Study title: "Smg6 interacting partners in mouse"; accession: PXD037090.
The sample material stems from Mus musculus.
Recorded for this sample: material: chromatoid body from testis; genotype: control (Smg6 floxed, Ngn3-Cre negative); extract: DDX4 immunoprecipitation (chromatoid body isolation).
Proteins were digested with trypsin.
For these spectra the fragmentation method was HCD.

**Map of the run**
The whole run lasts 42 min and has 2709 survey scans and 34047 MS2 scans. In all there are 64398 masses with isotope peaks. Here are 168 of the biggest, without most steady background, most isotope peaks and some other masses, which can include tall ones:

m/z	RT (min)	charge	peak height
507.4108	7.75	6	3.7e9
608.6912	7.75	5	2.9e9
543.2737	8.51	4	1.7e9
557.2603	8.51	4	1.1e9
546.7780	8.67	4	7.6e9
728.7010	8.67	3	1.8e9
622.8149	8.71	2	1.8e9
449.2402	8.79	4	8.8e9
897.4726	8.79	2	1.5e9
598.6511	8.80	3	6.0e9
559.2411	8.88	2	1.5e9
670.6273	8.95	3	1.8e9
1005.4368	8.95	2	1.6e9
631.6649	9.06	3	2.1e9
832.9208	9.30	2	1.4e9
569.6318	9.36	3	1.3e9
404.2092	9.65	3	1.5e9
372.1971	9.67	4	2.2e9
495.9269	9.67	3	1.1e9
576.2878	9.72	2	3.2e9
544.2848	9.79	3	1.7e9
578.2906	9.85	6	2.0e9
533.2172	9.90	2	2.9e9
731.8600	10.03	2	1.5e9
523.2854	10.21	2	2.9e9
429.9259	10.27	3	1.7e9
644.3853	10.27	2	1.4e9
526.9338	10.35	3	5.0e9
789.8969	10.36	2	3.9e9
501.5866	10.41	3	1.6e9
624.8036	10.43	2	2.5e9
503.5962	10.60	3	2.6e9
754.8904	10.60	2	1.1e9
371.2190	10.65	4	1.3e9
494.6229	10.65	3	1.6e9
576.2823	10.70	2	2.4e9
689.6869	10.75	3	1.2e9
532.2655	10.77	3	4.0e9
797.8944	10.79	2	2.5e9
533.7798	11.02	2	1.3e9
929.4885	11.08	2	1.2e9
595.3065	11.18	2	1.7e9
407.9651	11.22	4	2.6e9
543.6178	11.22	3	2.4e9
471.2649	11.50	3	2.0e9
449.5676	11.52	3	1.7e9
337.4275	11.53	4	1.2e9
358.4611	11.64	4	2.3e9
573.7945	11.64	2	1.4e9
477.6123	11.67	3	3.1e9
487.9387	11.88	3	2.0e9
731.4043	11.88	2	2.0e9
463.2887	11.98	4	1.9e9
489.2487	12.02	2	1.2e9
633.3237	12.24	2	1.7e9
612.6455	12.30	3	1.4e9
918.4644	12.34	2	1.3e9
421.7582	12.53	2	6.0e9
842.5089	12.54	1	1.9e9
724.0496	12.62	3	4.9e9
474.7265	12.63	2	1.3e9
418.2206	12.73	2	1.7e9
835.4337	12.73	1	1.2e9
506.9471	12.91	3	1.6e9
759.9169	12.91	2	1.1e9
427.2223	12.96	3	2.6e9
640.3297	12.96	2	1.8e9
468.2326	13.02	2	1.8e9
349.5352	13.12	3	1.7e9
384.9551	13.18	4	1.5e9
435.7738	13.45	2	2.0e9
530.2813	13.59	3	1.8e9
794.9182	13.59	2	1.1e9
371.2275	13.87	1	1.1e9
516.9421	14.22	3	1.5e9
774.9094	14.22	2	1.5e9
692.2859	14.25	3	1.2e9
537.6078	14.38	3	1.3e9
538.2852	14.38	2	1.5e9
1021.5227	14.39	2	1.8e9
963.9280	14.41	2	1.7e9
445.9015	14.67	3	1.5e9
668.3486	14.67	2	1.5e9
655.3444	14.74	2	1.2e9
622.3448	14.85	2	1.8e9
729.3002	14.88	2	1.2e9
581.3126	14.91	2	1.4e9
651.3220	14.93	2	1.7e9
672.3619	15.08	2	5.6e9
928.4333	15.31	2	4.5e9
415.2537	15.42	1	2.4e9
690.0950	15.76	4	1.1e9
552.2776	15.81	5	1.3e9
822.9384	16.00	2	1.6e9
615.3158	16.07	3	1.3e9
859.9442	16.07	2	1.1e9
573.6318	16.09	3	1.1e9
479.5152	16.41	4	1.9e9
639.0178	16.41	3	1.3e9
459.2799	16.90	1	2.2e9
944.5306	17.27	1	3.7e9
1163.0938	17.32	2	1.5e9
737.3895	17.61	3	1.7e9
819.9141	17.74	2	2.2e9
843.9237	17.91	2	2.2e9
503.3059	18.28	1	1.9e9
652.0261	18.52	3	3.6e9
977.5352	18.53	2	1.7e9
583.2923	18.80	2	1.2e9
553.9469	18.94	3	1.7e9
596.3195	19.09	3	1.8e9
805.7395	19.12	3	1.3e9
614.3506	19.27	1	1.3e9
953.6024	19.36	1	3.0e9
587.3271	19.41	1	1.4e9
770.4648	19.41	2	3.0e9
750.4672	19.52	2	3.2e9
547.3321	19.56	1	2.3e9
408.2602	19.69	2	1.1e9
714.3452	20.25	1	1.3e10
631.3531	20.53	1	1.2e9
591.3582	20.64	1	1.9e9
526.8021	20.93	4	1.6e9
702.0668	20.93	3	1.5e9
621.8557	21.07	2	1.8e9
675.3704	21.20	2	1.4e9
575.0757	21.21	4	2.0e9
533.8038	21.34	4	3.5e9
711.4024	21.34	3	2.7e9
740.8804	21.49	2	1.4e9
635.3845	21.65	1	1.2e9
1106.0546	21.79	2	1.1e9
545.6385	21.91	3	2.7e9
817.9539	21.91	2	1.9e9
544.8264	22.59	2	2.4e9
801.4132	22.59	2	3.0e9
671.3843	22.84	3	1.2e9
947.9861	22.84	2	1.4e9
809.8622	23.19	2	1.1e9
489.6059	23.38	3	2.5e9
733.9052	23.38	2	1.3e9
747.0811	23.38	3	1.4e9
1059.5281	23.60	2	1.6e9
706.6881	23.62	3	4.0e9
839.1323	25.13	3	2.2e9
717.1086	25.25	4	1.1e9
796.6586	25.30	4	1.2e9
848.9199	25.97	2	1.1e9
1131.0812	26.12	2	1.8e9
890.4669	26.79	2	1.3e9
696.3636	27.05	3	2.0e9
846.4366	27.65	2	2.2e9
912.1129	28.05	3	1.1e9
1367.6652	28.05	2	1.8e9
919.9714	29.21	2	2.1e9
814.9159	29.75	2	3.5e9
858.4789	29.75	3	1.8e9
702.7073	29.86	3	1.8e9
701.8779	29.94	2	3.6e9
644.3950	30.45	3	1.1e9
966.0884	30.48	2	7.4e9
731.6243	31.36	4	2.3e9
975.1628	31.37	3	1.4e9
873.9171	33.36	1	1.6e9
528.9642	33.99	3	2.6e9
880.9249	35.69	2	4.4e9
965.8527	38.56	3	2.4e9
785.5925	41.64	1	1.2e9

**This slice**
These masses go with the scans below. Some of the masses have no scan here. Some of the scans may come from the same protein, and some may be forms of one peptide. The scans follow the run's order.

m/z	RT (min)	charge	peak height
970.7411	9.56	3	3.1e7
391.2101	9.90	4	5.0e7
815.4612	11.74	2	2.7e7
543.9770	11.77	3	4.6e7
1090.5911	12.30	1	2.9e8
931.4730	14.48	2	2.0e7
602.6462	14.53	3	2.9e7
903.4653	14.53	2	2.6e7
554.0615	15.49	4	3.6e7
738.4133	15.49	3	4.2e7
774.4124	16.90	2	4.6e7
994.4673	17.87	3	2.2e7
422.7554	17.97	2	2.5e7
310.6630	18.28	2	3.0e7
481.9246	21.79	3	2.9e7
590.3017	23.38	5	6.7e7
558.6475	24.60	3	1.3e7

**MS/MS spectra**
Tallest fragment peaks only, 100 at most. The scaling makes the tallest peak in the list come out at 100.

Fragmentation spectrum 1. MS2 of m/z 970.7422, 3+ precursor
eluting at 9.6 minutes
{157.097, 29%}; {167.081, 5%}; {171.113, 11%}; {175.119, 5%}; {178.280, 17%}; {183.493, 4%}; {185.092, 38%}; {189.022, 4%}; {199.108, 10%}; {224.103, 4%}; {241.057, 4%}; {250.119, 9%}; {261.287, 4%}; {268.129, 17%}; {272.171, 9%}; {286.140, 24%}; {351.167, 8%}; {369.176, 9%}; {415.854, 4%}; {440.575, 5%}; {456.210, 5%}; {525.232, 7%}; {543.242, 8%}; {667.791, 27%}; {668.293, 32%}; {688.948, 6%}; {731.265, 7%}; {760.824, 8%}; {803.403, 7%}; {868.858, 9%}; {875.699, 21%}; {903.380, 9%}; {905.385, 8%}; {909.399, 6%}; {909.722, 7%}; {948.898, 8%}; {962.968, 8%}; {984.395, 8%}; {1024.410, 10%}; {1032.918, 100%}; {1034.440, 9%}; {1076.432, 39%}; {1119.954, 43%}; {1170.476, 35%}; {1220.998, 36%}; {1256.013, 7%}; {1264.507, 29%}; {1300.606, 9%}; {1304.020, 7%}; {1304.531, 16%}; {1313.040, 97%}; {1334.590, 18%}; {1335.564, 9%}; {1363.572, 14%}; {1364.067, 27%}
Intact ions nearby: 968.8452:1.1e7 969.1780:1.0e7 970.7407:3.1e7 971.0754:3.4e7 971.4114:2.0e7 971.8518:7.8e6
Candidate peptides: {"SPTPSTTSSPC[+57.0215]ASEADSGEEEC[+57.0215]RSQPR": 0.99}
From: Protein phosphatase Slingshot homolog 2 (Ssh2, Q5SW75)
Fragment matches: a2 (157.097) | b2-H2O (167.081) | int. PT-CO (171.113) | y1 (175.119) | b2 (185.092) | int. PT (199.108) | b3-H2O (268.129) | y2 (272.171) | b3 (286.140) | y11^2 (667.791) | y11^2+i (668.293) | y13^2 (760.824) | y6 (803.403) | y15^2 (868.858) | y24^3 (875.699) | y17^2 (984.395) | y18-NH3^2 (1024.410) | y18^2 (1032.918) | y19^2 (1076.432) | y20^2 (1119.954) | y21^2 (1170.476) | y22^2 (1220.998) | b24^2 (1256.013) | y23^2 (1264.507) | y24-NH3^2 (1304.531) | y24^2 (1313.040) | y11 (1334.590) | y25^2 (1363.572) | y25^2+i (1364.067)

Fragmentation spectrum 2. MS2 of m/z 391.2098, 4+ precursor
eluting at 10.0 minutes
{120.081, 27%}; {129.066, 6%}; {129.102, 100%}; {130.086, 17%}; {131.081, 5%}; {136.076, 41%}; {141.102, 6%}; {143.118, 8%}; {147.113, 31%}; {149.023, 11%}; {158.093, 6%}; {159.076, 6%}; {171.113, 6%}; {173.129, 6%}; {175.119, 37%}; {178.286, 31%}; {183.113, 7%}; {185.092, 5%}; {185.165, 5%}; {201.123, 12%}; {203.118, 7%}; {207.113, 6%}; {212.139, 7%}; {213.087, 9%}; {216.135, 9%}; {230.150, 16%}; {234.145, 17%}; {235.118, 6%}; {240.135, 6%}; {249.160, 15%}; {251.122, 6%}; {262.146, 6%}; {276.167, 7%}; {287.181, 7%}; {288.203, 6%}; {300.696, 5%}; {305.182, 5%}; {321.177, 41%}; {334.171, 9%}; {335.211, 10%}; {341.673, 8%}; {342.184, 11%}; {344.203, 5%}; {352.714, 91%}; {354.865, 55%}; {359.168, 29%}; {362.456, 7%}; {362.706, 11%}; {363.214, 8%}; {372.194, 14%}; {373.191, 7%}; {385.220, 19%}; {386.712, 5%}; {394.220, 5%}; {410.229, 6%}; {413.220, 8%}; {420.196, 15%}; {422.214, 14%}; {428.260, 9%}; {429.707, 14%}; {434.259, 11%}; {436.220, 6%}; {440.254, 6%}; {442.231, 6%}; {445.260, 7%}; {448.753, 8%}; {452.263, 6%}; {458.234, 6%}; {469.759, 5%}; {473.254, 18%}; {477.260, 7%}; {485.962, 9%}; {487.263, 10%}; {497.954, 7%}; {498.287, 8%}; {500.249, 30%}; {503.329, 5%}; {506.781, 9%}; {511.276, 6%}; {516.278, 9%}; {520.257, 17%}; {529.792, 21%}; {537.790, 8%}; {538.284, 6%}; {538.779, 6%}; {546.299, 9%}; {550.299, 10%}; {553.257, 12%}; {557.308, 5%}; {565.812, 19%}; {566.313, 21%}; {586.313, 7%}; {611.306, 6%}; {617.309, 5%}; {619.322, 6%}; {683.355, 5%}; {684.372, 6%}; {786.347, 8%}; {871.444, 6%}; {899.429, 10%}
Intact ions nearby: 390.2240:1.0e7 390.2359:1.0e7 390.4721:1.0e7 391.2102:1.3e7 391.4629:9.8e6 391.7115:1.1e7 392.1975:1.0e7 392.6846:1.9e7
Candidate peptides: {"TKPDVC[+57.0215]KEGLLSSK": 0.90}
From: Lysine-specific demethylase 3A (Kdm3a, Q6PCM1)
Fragment matches: y1-H2O (129.102) | y1-NH3 (130.086) | y1 (147.113) | b2-H2O (212.139) | y2-H2O (216.135) | b2 (230.150) | y2 (234.145) | b5-H2O^2 (262.146) | y3 (321.177) | p-H2O^4 (386.712) | y4 (434.259) | b4 (442.231) | y9^2 (511.276)

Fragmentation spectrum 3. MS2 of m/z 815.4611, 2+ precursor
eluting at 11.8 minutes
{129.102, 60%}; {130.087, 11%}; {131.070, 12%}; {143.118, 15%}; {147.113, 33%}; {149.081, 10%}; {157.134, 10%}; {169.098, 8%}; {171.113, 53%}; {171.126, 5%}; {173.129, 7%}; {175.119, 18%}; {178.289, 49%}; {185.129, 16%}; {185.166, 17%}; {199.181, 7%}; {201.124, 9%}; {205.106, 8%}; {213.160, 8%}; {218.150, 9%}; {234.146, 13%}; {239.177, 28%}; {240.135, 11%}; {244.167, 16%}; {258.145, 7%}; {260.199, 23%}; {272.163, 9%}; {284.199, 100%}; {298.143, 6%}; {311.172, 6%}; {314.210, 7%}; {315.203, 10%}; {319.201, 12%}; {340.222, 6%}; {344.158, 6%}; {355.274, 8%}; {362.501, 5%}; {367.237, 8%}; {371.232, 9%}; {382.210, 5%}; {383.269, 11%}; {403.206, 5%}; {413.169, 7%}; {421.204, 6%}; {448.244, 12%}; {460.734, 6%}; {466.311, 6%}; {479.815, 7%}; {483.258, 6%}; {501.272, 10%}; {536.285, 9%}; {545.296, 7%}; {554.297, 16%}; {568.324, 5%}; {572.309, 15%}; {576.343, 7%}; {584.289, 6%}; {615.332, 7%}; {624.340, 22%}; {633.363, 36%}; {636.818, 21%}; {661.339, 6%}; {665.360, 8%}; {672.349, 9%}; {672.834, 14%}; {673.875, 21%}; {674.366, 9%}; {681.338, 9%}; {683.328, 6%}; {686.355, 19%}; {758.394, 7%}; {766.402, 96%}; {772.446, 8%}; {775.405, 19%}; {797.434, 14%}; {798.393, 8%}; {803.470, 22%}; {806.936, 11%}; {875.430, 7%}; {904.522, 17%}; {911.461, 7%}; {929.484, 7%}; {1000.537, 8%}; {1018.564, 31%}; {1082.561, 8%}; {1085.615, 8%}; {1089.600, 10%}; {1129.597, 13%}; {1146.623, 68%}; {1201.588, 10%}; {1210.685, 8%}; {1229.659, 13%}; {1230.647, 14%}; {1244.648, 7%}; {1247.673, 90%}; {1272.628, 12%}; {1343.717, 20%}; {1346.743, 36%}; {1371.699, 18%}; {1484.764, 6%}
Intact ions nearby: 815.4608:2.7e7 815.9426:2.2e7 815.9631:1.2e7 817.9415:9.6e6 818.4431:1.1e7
Candidate peptides: {"VAIVTGANTGIGKETAK": 0.99}
From: Retinol dehydrogenase 11 (Rdh11, Q9QYF1)
Fragment matches: y1-H2O (129.102) | y1-NH3 (130.087) | a2 (143.118) | y1 (147.113) | int. AI-CO (157.134) | b2 (171.113) | int. AI (185.129) | int. IV-CO (185.166) | y2-NH3 (201.124) | int. IV (213.160) | y2 (218.150) | int. KE-H2O (240.135) | int. KE (258.145) | int. TGI (272.163) | b3 (284.199) | int. IVT (314.210) | y3 (319.201) | int. TGAN (344.158) | a4 (355.274) | int. IVTG (371.232) | b4 (383.269) | y4 (448.244) | b5-H2O (466.311) | y10-NH3^2 (501.272) | y5 (576.343) | y13-H2O^2 (615.332) | y13^2 (624.340) | y6 (633.363) | y14-NH3^2 (665.360) | y14^2 (673.875) | y8 (803.470) | y9 (904.522) | y10 (1018.564) | y11 (1089.600) | y12-NH3 (1129.597) | y12 (1146.623) | y13-H2O (1229.659) | y13-NH3 (1230.647) | y13 (1247.673) | y14 (1346.743)

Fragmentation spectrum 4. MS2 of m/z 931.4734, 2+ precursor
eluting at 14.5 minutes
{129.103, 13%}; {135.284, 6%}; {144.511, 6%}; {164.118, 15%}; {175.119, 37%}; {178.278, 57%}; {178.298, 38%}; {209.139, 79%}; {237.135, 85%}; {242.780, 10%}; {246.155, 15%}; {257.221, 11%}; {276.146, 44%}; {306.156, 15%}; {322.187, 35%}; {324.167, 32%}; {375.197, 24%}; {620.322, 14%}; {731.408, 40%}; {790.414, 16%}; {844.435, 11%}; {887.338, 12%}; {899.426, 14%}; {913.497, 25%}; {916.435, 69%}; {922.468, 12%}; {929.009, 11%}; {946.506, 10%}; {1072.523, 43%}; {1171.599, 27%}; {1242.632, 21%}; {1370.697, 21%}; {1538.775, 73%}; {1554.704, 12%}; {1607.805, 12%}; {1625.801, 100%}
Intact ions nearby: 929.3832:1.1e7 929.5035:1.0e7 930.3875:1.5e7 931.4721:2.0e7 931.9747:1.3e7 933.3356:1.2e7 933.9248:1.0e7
Candidate peptides: {"HVSPAGAAVGVPLSEDEAR": 0.99}
From: Bifunctional purine biosynthesis protein ATIC (Atic, Q9CWJ9)
Fragment matches: y1 (175.119) | a2 (209.139) | b2 (237.135) | y2 (246.155) | b3-H2O (306.156) | b3 (324.167) | y3 (375.197) | b7 (620.322) | b9 (790.414) | y8 (916.435) | p-H2O^2 (922.468) | b11 (946.506) | y10 (1072.523) | y11 (1171.599) | y12 (1242.632) | y14 (1370.697) | y16 (1538.775) | y17-H2O (1607.805) | y17 (1625.801)

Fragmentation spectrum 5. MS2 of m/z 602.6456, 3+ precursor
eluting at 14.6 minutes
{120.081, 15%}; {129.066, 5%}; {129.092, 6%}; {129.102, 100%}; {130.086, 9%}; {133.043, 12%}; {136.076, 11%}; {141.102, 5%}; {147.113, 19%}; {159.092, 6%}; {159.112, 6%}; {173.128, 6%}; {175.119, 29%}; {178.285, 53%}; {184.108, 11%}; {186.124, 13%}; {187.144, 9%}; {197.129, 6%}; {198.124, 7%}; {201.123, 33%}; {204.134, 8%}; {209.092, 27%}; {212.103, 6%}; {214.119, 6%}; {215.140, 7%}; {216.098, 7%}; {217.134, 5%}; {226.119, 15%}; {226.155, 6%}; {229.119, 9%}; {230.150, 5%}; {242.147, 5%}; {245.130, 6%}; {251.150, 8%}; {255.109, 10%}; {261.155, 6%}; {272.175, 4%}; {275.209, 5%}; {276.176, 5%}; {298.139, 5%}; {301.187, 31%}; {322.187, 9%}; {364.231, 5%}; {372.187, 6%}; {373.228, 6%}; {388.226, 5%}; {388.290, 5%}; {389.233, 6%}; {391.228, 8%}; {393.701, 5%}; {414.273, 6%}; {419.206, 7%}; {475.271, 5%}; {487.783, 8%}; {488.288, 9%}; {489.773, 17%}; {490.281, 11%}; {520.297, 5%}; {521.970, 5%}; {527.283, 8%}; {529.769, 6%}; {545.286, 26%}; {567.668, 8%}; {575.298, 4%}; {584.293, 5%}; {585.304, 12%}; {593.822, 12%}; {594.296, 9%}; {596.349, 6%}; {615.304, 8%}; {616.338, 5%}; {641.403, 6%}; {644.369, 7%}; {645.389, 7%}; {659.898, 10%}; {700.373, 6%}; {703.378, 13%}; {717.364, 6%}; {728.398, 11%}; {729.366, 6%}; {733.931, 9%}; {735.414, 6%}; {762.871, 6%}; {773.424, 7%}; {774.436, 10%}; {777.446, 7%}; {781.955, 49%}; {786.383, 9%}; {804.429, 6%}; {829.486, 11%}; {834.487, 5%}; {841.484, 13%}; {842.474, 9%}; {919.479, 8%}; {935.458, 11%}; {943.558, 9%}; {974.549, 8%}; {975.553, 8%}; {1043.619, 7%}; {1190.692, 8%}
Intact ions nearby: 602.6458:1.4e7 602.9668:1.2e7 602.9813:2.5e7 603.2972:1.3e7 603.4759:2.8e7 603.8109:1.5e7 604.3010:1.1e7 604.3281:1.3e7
Candidate peptides: {"KMLSSGVC[+57.0215]TSNVQLPGK": 0.90}
From: Retinol dehydrogenase 11 (Rdh11, Q9QYF1)
Fragment matches: y1-H2O (129.102) | y1-NH3 (130.086) | imm C(cam) (133.043) | y1 (147.113) | y2-H2O (186.124) | y2 (204.134) | y3 (301.187) | b3 (373.228) | y4 (414.273) | y6 (641.403) | b7 (703.378) | y14^2 (717.364) | y8 (842.474)

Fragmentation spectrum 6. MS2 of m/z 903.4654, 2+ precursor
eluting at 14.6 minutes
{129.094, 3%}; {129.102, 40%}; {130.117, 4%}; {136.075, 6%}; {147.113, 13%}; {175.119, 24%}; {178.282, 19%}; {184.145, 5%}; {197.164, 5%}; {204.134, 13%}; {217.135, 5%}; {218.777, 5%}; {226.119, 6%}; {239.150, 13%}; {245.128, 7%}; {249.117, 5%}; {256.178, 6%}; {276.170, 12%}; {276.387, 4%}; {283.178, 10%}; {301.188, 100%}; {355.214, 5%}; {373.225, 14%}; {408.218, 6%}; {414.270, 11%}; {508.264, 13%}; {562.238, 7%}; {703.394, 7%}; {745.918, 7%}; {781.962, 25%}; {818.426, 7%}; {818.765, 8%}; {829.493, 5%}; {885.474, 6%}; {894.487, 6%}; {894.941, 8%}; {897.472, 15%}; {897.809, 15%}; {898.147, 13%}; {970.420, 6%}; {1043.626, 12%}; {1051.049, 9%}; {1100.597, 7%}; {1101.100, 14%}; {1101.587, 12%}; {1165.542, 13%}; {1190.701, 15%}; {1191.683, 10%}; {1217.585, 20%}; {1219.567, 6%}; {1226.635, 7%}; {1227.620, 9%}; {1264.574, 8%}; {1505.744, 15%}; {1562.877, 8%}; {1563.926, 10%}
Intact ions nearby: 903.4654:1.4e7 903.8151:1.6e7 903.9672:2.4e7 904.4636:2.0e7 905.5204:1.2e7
The same neutral mass as scan 5, in a different charge state and at about the same time. Shared peaks include scan 5's b3, y1, y2, y3 and y4.
Candidate peptides: {"KMLSSGVC[+57.0215]TSNVQLPGK": 0.90}
From: Retinol dehydrogenase 11 (Rdh11, Q9QYF1)
Fragment matches: y1-H2O (129.102) | y1 (147.113) | y2 (204.134) | y3-H2O (283.178) | y3 (301.188) | b3-H2O (355.214) | b3 (373.225) | y4 (414.270) | p-NH3^2 (894.941) | b11 (1165.542) | b14 (1505.744)

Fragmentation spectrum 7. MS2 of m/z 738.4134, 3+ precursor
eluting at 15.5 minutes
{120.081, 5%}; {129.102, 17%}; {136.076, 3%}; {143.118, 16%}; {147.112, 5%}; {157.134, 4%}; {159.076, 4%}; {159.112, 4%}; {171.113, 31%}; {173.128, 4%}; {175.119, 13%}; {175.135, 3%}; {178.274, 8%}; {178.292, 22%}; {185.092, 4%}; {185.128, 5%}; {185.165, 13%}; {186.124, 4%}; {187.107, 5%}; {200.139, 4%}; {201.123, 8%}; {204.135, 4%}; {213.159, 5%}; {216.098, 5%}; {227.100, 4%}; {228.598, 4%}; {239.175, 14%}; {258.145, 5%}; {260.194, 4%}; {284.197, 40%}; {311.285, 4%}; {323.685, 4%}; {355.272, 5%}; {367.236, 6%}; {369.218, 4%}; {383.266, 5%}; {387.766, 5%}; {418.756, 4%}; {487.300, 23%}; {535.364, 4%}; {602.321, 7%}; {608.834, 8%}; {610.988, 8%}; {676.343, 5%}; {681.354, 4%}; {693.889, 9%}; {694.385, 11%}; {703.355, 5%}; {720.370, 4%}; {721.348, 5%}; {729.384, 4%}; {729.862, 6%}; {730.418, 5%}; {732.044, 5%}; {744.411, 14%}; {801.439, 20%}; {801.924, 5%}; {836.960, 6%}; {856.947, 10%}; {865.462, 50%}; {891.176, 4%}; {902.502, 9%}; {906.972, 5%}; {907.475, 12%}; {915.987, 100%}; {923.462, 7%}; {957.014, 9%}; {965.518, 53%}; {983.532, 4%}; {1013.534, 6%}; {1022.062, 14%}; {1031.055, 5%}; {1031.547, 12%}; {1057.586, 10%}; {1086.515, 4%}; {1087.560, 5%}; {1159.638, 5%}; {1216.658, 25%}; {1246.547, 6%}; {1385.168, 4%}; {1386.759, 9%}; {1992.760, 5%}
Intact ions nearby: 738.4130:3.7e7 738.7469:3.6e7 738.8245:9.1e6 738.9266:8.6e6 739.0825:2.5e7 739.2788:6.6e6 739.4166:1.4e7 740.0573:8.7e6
Compared with scan 3, the neutral mass is about 583.31 Da heavier. The peaks in common include scan 3's b2, b3 and b4. Shifted by that mass: scan 3's y1 to 730.418 (y6 here), y3 to 902.502 (y8 here), y4 to 1031.547 (y9 here), y5 to 1159.638 (y10 here), y6 to 1216.658 (y11 here).
Candidate peptides: {"VAIVTGANTGIGKETAKDLAQR": 0.99}
From: Retinol dehydrogenase 11 (Rdh11, Q9QYF1)
Fragment matches: a2 (143.118) | int. AI-CO (157.134) | int. TG (159.076) | b2 (171.113) | int. VT-CO (173.128) | y1 (175.119) | int. AI (185.128) | int. IV-CO (185.165) | int. GK (186.124) | int. AK (200.139) | int. VT (201.123) | int. IV (213.159) | int. NT (216.098) | int. KE (258.145) | b3 (284.197) | a4 (355.272) | b4 (383.266) | y4 (487.300) | y5 (602.321) | y11^2 (608.834) | y13^2 (693.889) | y13^2+i (694.385) | y6 (730.418) | y14^2 (744.411) | y15^2 (801.439) | y16^2 (836.960) | y17-NH3^2 (856.947) | y17^2 (865.462) | y8 (902.502) | y18-H2O^2 (906.972) | y18-NH3^2 (907.475) | y18^2 (915.987) | y19-NH3^2 (957.014) | y19^2 (965.518) | y9-H2O (1013.534) | y20^2 (1022.062) | y9 (1031.547) | y21^2 (1057.586) | y10 (1159.638) | y11 (1216.658) | y13 (1386.759)

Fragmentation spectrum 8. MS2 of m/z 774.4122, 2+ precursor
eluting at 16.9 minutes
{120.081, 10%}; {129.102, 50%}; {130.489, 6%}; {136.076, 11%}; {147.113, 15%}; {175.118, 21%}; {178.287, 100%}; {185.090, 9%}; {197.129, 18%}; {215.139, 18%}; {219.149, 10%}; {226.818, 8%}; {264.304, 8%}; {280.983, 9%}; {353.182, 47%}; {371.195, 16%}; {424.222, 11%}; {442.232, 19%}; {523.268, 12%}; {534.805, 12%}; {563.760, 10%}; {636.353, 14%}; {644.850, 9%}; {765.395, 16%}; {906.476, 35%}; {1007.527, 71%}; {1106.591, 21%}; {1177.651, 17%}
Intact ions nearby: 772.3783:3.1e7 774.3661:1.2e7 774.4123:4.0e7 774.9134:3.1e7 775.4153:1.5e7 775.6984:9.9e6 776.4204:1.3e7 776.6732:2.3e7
Candidate peptides: {"EIQAVTGNSQVFVR": 0.90}
From: Retinol dehydrogenase 11 (Rdh11, Q9QYF1)
Fragment matches: imm F (120.081) | y1 (175.118) | a2 (215.139) | b3-H2O (353.182) | b3 (371.195) | b4-H2O (424.222) | b4 (442.232) | p-H2O^2 (765.395) | y8 (906.476) | y9 (1007.527) | y10 (1106.591) | y11 (1177.651)

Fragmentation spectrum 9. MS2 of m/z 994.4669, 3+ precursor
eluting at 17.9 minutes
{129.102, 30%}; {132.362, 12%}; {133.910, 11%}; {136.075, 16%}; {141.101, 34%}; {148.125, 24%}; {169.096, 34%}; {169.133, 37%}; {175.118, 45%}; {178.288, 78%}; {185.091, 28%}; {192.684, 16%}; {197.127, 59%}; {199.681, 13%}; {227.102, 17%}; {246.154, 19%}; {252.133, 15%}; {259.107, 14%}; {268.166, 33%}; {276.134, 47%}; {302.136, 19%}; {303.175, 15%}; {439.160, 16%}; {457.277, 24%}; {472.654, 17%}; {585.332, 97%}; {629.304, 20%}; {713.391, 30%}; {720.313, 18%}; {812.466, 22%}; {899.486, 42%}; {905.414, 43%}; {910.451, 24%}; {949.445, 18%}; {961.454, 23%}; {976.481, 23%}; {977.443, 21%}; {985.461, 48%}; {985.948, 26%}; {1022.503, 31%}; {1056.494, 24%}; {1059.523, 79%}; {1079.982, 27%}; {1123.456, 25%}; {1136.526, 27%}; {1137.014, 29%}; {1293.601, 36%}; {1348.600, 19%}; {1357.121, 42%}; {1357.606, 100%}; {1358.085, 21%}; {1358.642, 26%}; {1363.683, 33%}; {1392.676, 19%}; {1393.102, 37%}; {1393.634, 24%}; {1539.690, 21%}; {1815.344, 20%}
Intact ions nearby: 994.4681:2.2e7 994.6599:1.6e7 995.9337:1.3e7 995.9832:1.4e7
Candidate peptides: {"VPAPESKPGHWEQDESFC[+57.0215]SVQPELAR picked at isotope +1": 0.70, "VPAPESKPGHWEQ[+0.9840]DESFC[+57.0215]SVQPELAR": 0.20}
A deamidated peptide is hard to tell from a heavier isotope of the unmodified one.
From: Protein phosphatase Slingshot homolog 2 (Ssh2, Q5SW75)
Fragment matches for the first candidate: a2 (169.133) | y1 (175.118) | b2 (197.127) | y2 (246.154) | b3 (268.166) | y5 (585.332) | y6 (713.391) | y7 (812.466) | y8 (899.486) | b17^2 (961.454) | y9 (1059.523) | y19^2 (1136.526) | y11 (1293.601) | y23-NH3^2 (1348.600) | y23^2 (1357.121)

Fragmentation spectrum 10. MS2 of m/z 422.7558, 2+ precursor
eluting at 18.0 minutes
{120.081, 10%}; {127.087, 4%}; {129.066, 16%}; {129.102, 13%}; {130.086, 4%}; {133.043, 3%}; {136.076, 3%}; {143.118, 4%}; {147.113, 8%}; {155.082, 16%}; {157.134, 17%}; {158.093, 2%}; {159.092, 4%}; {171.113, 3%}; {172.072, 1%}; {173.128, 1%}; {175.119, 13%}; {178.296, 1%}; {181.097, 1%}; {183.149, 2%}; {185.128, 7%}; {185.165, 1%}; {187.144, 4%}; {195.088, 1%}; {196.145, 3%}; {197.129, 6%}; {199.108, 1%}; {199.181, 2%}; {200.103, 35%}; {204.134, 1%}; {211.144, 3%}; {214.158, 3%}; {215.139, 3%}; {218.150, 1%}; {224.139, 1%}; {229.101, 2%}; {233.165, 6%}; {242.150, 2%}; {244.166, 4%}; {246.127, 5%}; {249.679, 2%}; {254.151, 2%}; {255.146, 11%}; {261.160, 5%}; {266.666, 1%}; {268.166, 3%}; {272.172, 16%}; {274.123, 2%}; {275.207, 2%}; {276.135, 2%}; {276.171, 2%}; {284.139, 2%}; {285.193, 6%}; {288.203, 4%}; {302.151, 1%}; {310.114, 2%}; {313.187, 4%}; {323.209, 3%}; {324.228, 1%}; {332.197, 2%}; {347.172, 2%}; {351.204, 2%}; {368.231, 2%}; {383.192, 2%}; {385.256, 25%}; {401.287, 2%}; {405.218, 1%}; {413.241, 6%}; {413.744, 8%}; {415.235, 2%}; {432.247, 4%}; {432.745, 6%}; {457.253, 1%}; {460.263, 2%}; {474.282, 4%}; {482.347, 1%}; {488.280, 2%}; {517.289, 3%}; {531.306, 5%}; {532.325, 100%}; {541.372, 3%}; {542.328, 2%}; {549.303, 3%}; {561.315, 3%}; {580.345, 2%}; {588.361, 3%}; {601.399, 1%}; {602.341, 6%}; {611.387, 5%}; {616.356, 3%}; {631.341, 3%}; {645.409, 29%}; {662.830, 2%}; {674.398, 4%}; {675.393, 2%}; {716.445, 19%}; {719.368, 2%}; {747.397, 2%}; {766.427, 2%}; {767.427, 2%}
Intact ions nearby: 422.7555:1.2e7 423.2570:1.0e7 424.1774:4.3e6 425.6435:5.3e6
Candidate peptides: {"GAALFLPR": 0.99}
From: Protein phosphatase Slingshot homolog 2 (Ssh2, Q5SW75)
Fragment matches: imm F (120.081) | b2 (129.066) | int. AL-CO (157.134) | y1-NH3 (158.093) | y1 (175.119) | int. LP-CO (183.149) | int. AL (185.128) | b3 (200.103) | int. LP (211.144) | int. LF-CO (233.165) | y2-NH3 (255.146) | int. LF (261.160) | y4^2 (266.666) | y2 (272.172) | a4 (285.193) | b4 (313.187) | y5^2 (323.209) | int. ALF (332.197) | y3-NH3 (368.231) | y3 (385.256) | y4 (532.325) | y5 (645.409) | y6 (716.445)

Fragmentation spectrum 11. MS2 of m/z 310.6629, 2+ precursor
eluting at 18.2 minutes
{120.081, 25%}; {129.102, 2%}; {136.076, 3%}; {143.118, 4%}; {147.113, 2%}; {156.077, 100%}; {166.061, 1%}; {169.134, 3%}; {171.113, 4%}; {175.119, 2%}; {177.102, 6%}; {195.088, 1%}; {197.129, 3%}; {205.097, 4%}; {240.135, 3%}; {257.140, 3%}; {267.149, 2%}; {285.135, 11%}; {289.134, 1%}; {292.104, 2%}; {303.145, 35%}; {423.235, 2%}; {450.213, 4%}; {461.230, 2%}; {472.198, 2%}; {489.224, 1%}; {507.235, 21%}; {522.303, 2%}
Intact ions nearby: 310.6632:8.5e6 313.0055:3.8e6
Candidate peptides: no reliable match

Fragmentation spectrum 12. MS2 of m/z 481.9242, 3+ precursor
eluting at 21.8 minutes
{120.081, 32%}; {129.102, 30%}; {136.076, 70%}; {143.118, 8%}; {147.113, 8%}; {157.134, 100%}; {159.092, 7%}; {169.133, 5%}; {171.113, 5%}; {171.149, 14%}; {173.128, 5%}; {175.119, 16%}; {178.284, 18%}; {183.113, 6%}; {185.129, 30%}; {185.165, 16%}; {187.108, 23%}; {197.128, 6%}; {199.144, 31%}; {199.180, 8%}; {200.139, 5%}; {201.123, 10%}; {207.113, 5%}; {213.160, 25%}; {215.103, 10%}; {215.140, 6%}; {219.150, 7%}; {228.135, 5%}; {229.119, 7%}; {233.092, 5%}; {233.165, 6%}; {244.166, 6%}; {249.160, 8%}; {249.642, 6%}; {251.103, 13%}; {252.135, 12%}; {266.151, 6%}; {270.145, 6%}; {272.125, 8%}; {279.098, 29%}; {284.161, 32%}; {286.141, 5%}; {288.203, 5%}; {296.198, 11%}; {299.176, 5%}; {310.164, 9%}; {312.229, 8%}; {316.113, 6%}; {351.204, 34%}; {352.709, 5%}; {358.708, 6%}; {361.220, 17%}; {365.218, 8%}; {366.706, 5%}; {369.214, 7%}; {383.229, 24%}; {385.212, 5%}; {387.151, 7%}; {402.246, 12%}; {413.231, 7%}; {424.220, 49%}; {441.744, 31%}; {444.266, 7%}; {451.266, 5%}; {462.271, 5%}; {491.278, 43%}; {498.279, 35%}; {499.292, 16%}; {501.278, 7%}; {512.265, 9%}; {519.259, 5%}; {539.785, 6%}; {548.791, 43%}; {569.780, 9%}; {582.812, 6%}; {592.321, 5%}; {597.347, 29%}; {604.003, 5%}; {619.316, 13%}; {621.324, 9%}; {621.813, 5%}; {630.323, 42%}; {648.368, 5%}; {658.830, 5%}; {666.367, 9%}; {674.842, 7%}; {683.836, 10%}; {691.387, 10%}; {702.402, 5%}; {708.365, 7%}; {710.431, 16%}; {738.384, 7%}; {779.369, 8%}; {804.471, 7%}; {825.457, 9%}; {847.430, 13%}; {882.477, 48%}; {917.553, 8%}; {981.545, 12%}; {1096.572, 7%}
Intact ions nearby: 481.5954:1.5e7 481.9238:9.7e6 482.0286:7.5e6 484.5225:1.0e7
Candidate peptides: {"ALYDVGDIVHSVR": 0.99}
From: Lysine-specific demethylase 3A (Kdm3a, Q6PCM1)
Fragment matches: imm Y (136.076) | a2 (157.134) | y1 (175.119) | b2 (185.129) | int. IV-CO (185.165) | int. SV (187.108) | int. DI-CO (201.123) | int. IV (213.160) | int. DV (215.103) | int. DI (229.119) | y4^2 (249.642) | int. YD-CO (251.103) | int. DVG (272.125) | int. YD (279.098) | int. GDI (286.141) | y5^2 (299.176) | y3 (361.220) | int. DVGD (387.151) | y7^2 (413.231) | y8^2 (441.744) | y9^2 (491.278) | y4 (498.279) | y10-H2O^2 (539.785) | y10^2 (548.791) | y5 (597.347) | y11-H2O^2 (621.324) | y11-NH3^2 (621.813) | y11^2 (630.323) | y6 (710.431) | y7 (825.457) | y8 (882.477) | y9 (981.545) | y10 (1096.572)

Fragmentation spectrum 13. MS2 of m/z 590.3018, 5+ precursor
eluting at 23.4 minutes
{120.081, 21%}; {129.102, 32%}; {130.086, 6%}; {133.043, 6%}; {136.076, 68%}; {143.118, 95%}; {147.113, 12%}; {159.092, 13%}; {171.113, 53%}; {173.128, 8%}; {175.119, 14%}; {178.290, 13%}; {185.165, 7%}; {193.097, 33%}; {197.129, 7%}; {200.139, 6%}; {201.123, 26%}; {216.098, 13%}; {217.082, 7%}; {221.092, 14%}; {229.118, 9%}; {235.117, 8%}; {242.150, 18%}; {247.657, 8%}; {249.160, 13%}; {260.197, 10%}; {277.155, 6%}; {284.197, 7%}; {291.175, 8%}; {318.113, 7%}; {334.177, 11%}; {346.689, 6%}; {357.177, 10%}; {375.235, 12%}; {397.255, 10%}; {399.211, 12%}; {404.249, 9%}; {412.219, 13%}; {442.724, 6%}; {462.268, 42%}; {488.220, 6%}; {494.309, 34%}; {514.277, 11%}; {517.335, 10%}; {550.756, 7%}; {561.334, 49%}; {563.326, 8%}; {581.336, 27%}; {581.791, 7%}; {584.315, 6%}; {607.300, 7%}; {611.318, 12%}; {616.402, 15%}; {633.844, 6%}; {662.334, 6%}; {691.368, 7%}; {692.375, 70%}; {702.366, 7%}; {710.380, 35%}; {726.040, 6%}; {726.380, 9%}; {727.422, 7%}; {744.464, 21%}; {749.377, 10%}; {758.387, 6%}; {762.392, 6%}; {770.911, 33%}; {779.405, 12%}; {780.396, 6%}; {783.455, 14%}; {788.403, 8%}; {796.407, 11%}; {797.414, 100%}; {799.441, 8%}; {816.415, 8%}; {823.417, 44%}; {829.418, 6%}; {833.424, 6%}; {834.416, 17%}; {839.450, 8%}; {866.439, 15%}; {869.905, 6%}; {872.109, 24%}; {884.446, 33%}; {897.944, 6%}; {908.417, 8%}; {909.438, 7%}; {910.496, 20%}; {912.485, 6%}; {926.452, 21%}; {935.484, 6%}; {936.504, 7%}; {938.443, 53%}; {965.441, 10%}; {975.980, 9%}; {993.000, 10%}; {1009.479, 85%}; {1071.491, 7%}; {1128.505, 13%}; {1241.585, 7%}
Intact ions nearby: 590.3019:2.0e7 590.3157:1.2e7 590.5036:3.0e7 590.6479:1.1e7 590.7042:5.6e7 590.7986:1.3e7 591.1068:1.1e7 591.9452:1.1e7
Candidate peptides: {"LGYLDLC[+57.0215]KDYLPDRELVSSESPHLK": 0.99}
From: Protein phosphatase Slingshot homolog 2 (Ssh2, Q5SW75)
Fragment matches: y1-H2O (129.102) | y1-NH3 (130.086) | imm C(cam) (133.043) | imm Y (136.076) | a2 (143.118) | y1 (147.113) | b2 (171.113) | int. GY-CO (193.097) | int. LD-CO (201.123) | int. SE (217.082) | int. GY (221.092) | int. LD (229.118) | int. PH (235.117) | y4^2 (247.657) | int. YL-CO (249.160) | y2 (260.197) | int. YL (277.155) | y5^2 (291.175) | b3 (334.177) | y6-H2O^2 (346.689) | y3 (397.255) | y7^2 (399.211) | y8^2 (442.724) | y4 (494.309) | y5-H2O (563.326) | y5 (581.336) | int. PDREL (611.318) | y17^3 (662.334) | y12^2 (691.368) | y6-H2O (692.375) | y6 (710.380) | y19^3 (758.387) | y7-H2O (779.405) | y7-NH3 (780.396) | y14-H2O^2 (788.403) | y7 (797.414) | y21^3 (834.416) | y8-H2O (866.439) | y22^3 (872.109) | y8 (884.446) | b15^2 (926.452) | y16^2 (935.484) | y17^2 (993.000) | b10 (1241.585)
Further peaks fit a co-eluting peptide: SQADKPVLAIQVLGTVK/3 at m/z 589.68, with b2 (216.098) | y4 (404.249) | y5 (517.335) | y6 (616.402) | b7 (726.380) | y7 (744.464) | b9 (910.496)

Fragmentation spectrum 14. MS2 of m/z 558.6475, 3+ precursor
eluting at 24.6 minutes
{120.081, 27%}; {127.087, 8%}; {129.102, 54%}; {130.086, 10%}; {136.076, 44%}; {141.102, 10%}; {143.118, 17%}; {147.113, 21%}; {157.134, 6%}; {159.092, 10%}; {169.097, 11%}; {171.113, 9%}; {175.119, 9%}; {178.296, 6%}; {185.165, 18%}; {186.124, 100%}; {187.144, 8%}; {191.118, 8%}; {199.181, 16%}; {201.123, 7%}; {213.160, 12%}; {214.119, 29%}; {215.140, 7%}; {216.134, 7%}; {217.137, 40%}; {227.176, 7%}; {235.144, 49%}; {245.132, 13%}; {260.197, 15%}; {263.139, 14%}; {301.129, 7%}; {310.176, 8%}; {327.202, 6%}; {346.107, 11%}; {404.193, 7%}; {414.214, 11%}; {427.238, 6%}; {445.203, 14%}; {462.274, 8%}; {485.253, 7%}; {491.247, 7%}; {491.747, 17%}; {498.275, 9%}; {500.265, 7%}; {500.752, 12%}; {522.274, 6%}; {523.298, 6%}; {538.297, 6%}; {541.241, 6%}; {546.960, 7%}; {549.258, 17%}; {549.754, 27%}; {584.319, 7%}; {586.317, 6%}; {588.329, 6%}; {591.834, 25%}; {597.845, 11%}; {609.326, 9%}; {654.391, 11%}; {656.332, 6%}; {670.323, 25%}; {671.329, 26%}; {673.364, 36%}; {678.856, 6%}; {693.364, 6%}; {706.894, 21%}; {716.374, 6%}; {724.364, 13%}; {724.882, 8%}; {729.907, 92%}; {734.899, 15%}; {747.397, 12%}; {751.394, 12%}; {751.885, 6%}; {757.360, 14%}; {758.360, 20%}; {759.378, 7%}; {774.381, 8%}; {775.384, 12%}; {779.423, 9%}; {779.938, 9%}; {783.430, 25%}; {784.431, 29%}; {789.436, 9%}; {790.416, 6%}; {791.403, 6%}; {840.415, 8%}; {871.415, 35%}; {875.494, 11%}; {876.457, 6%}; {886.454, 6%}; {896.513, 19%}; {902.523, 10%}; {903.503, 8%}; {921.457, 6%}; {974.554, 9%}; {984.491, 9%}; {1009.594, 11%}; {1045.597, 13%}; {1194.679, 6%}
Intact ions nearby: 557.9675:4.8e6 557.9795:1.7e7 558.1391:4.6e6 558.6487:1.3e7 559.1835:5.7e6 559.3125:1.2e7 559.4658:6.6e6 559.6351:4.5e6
Candidate peptides: {"NVIYHAVKDAVAMLK picked at isotope +2": 0.99}
From: Lysine-specific demethylase 3A (Kdm3a, Q6PCM1)
Fragment matches: y1-H2O (129.102) | y1-NH3 (130.086) | imm Y (136.076) | y1 (147.113) | a2 (186.124) | b2 (214.119) | y2 (260.197) | b3-NH3 (310.176) | b3 (327.202) | int. IYH (414.214) | y4 (462.274) | y10^2 (523.298) | y11^2 (591.834) | b5-H2O (609.326) | y12^2 (673.364) | y13^2 (729.907) | y7 (747.397) | b7-H2O (779.423) | y8 (875.494) | y9 (974.554) | y10 (1045.597)

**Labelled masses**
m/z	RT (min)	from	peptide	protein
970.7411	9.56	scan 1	SPTPSTTSSPC[+57.0215]ASEADSGEEEC[+57.0215]RSQPR	Ssh2
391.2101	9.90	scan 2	TKPDVC[+57.0215]KEGLLSSK	Kdm3a
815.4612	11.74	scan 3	VAIVTGANTGIGKETAK	Rdh11
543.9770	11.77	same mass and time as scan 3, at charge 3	VAIVTGANTGIGKETAK	Rdh11
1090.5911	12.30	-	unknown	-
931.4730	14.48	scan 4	HVSPAGAAVGVPLSEDEAR	Atic
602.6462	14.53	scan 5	KMLSSGVC[+57.0215]TSNVQLPGK	Rdh11
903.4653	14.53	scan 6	KMLSSGVC[+57.0215]TSNVQLPGK	Rdh11
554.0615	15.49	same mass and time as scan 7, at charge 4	VAIVTGANTGIGKETAKDLAQR	Rdh11
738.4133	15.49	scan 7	VAIVTGANTGIGKETAKDLAQR	Rdh11
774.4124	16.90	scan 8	EIQAVTGNSQVFVR	Rdh11
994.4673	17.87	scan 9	VPAPESKPGHWEQDESFC[+57.0215]SVQPELAR picked at isotope +1 (uncertain)	Ssh2
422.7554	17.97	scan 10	GAALFLPR	Ssh2
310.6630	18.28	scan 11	unknown	-
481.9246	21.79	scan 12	ALYDVGDIVHSVR	Kdm3a
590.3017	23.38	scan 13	LGYLDLC[+57.0215]KDYLPDRELVSSESPHLK	Ssh2
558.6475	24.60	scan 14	NVIYHAVKDAVAMLK picked at isotope +2	Kdm3a

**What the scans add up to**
- Scans 1, 9, 10 and 13: 4 peptides of Protein phosphatase Slingshot homolog 2 (Ssh2, Q5SW75). These scans cover residues 9-35, 46-53, 793-818 and 1263-1287 of its 1423 residues.
- Scans 2, 12 and 14: 3 peptides of Lysine-specific demethylase 3A (Kdm3a, Q6PCM1). These scans cover residues 359-372, 730-742 and 1300-1314 of its 1323 residues.
- Scans 3, 5, 6, 7 and 8: 4 peptides of Retinol dehydrogenase 11 (Rdh11, Q9QYF1). These scans cover residues 23-61 and 81-94 of its 316 residues.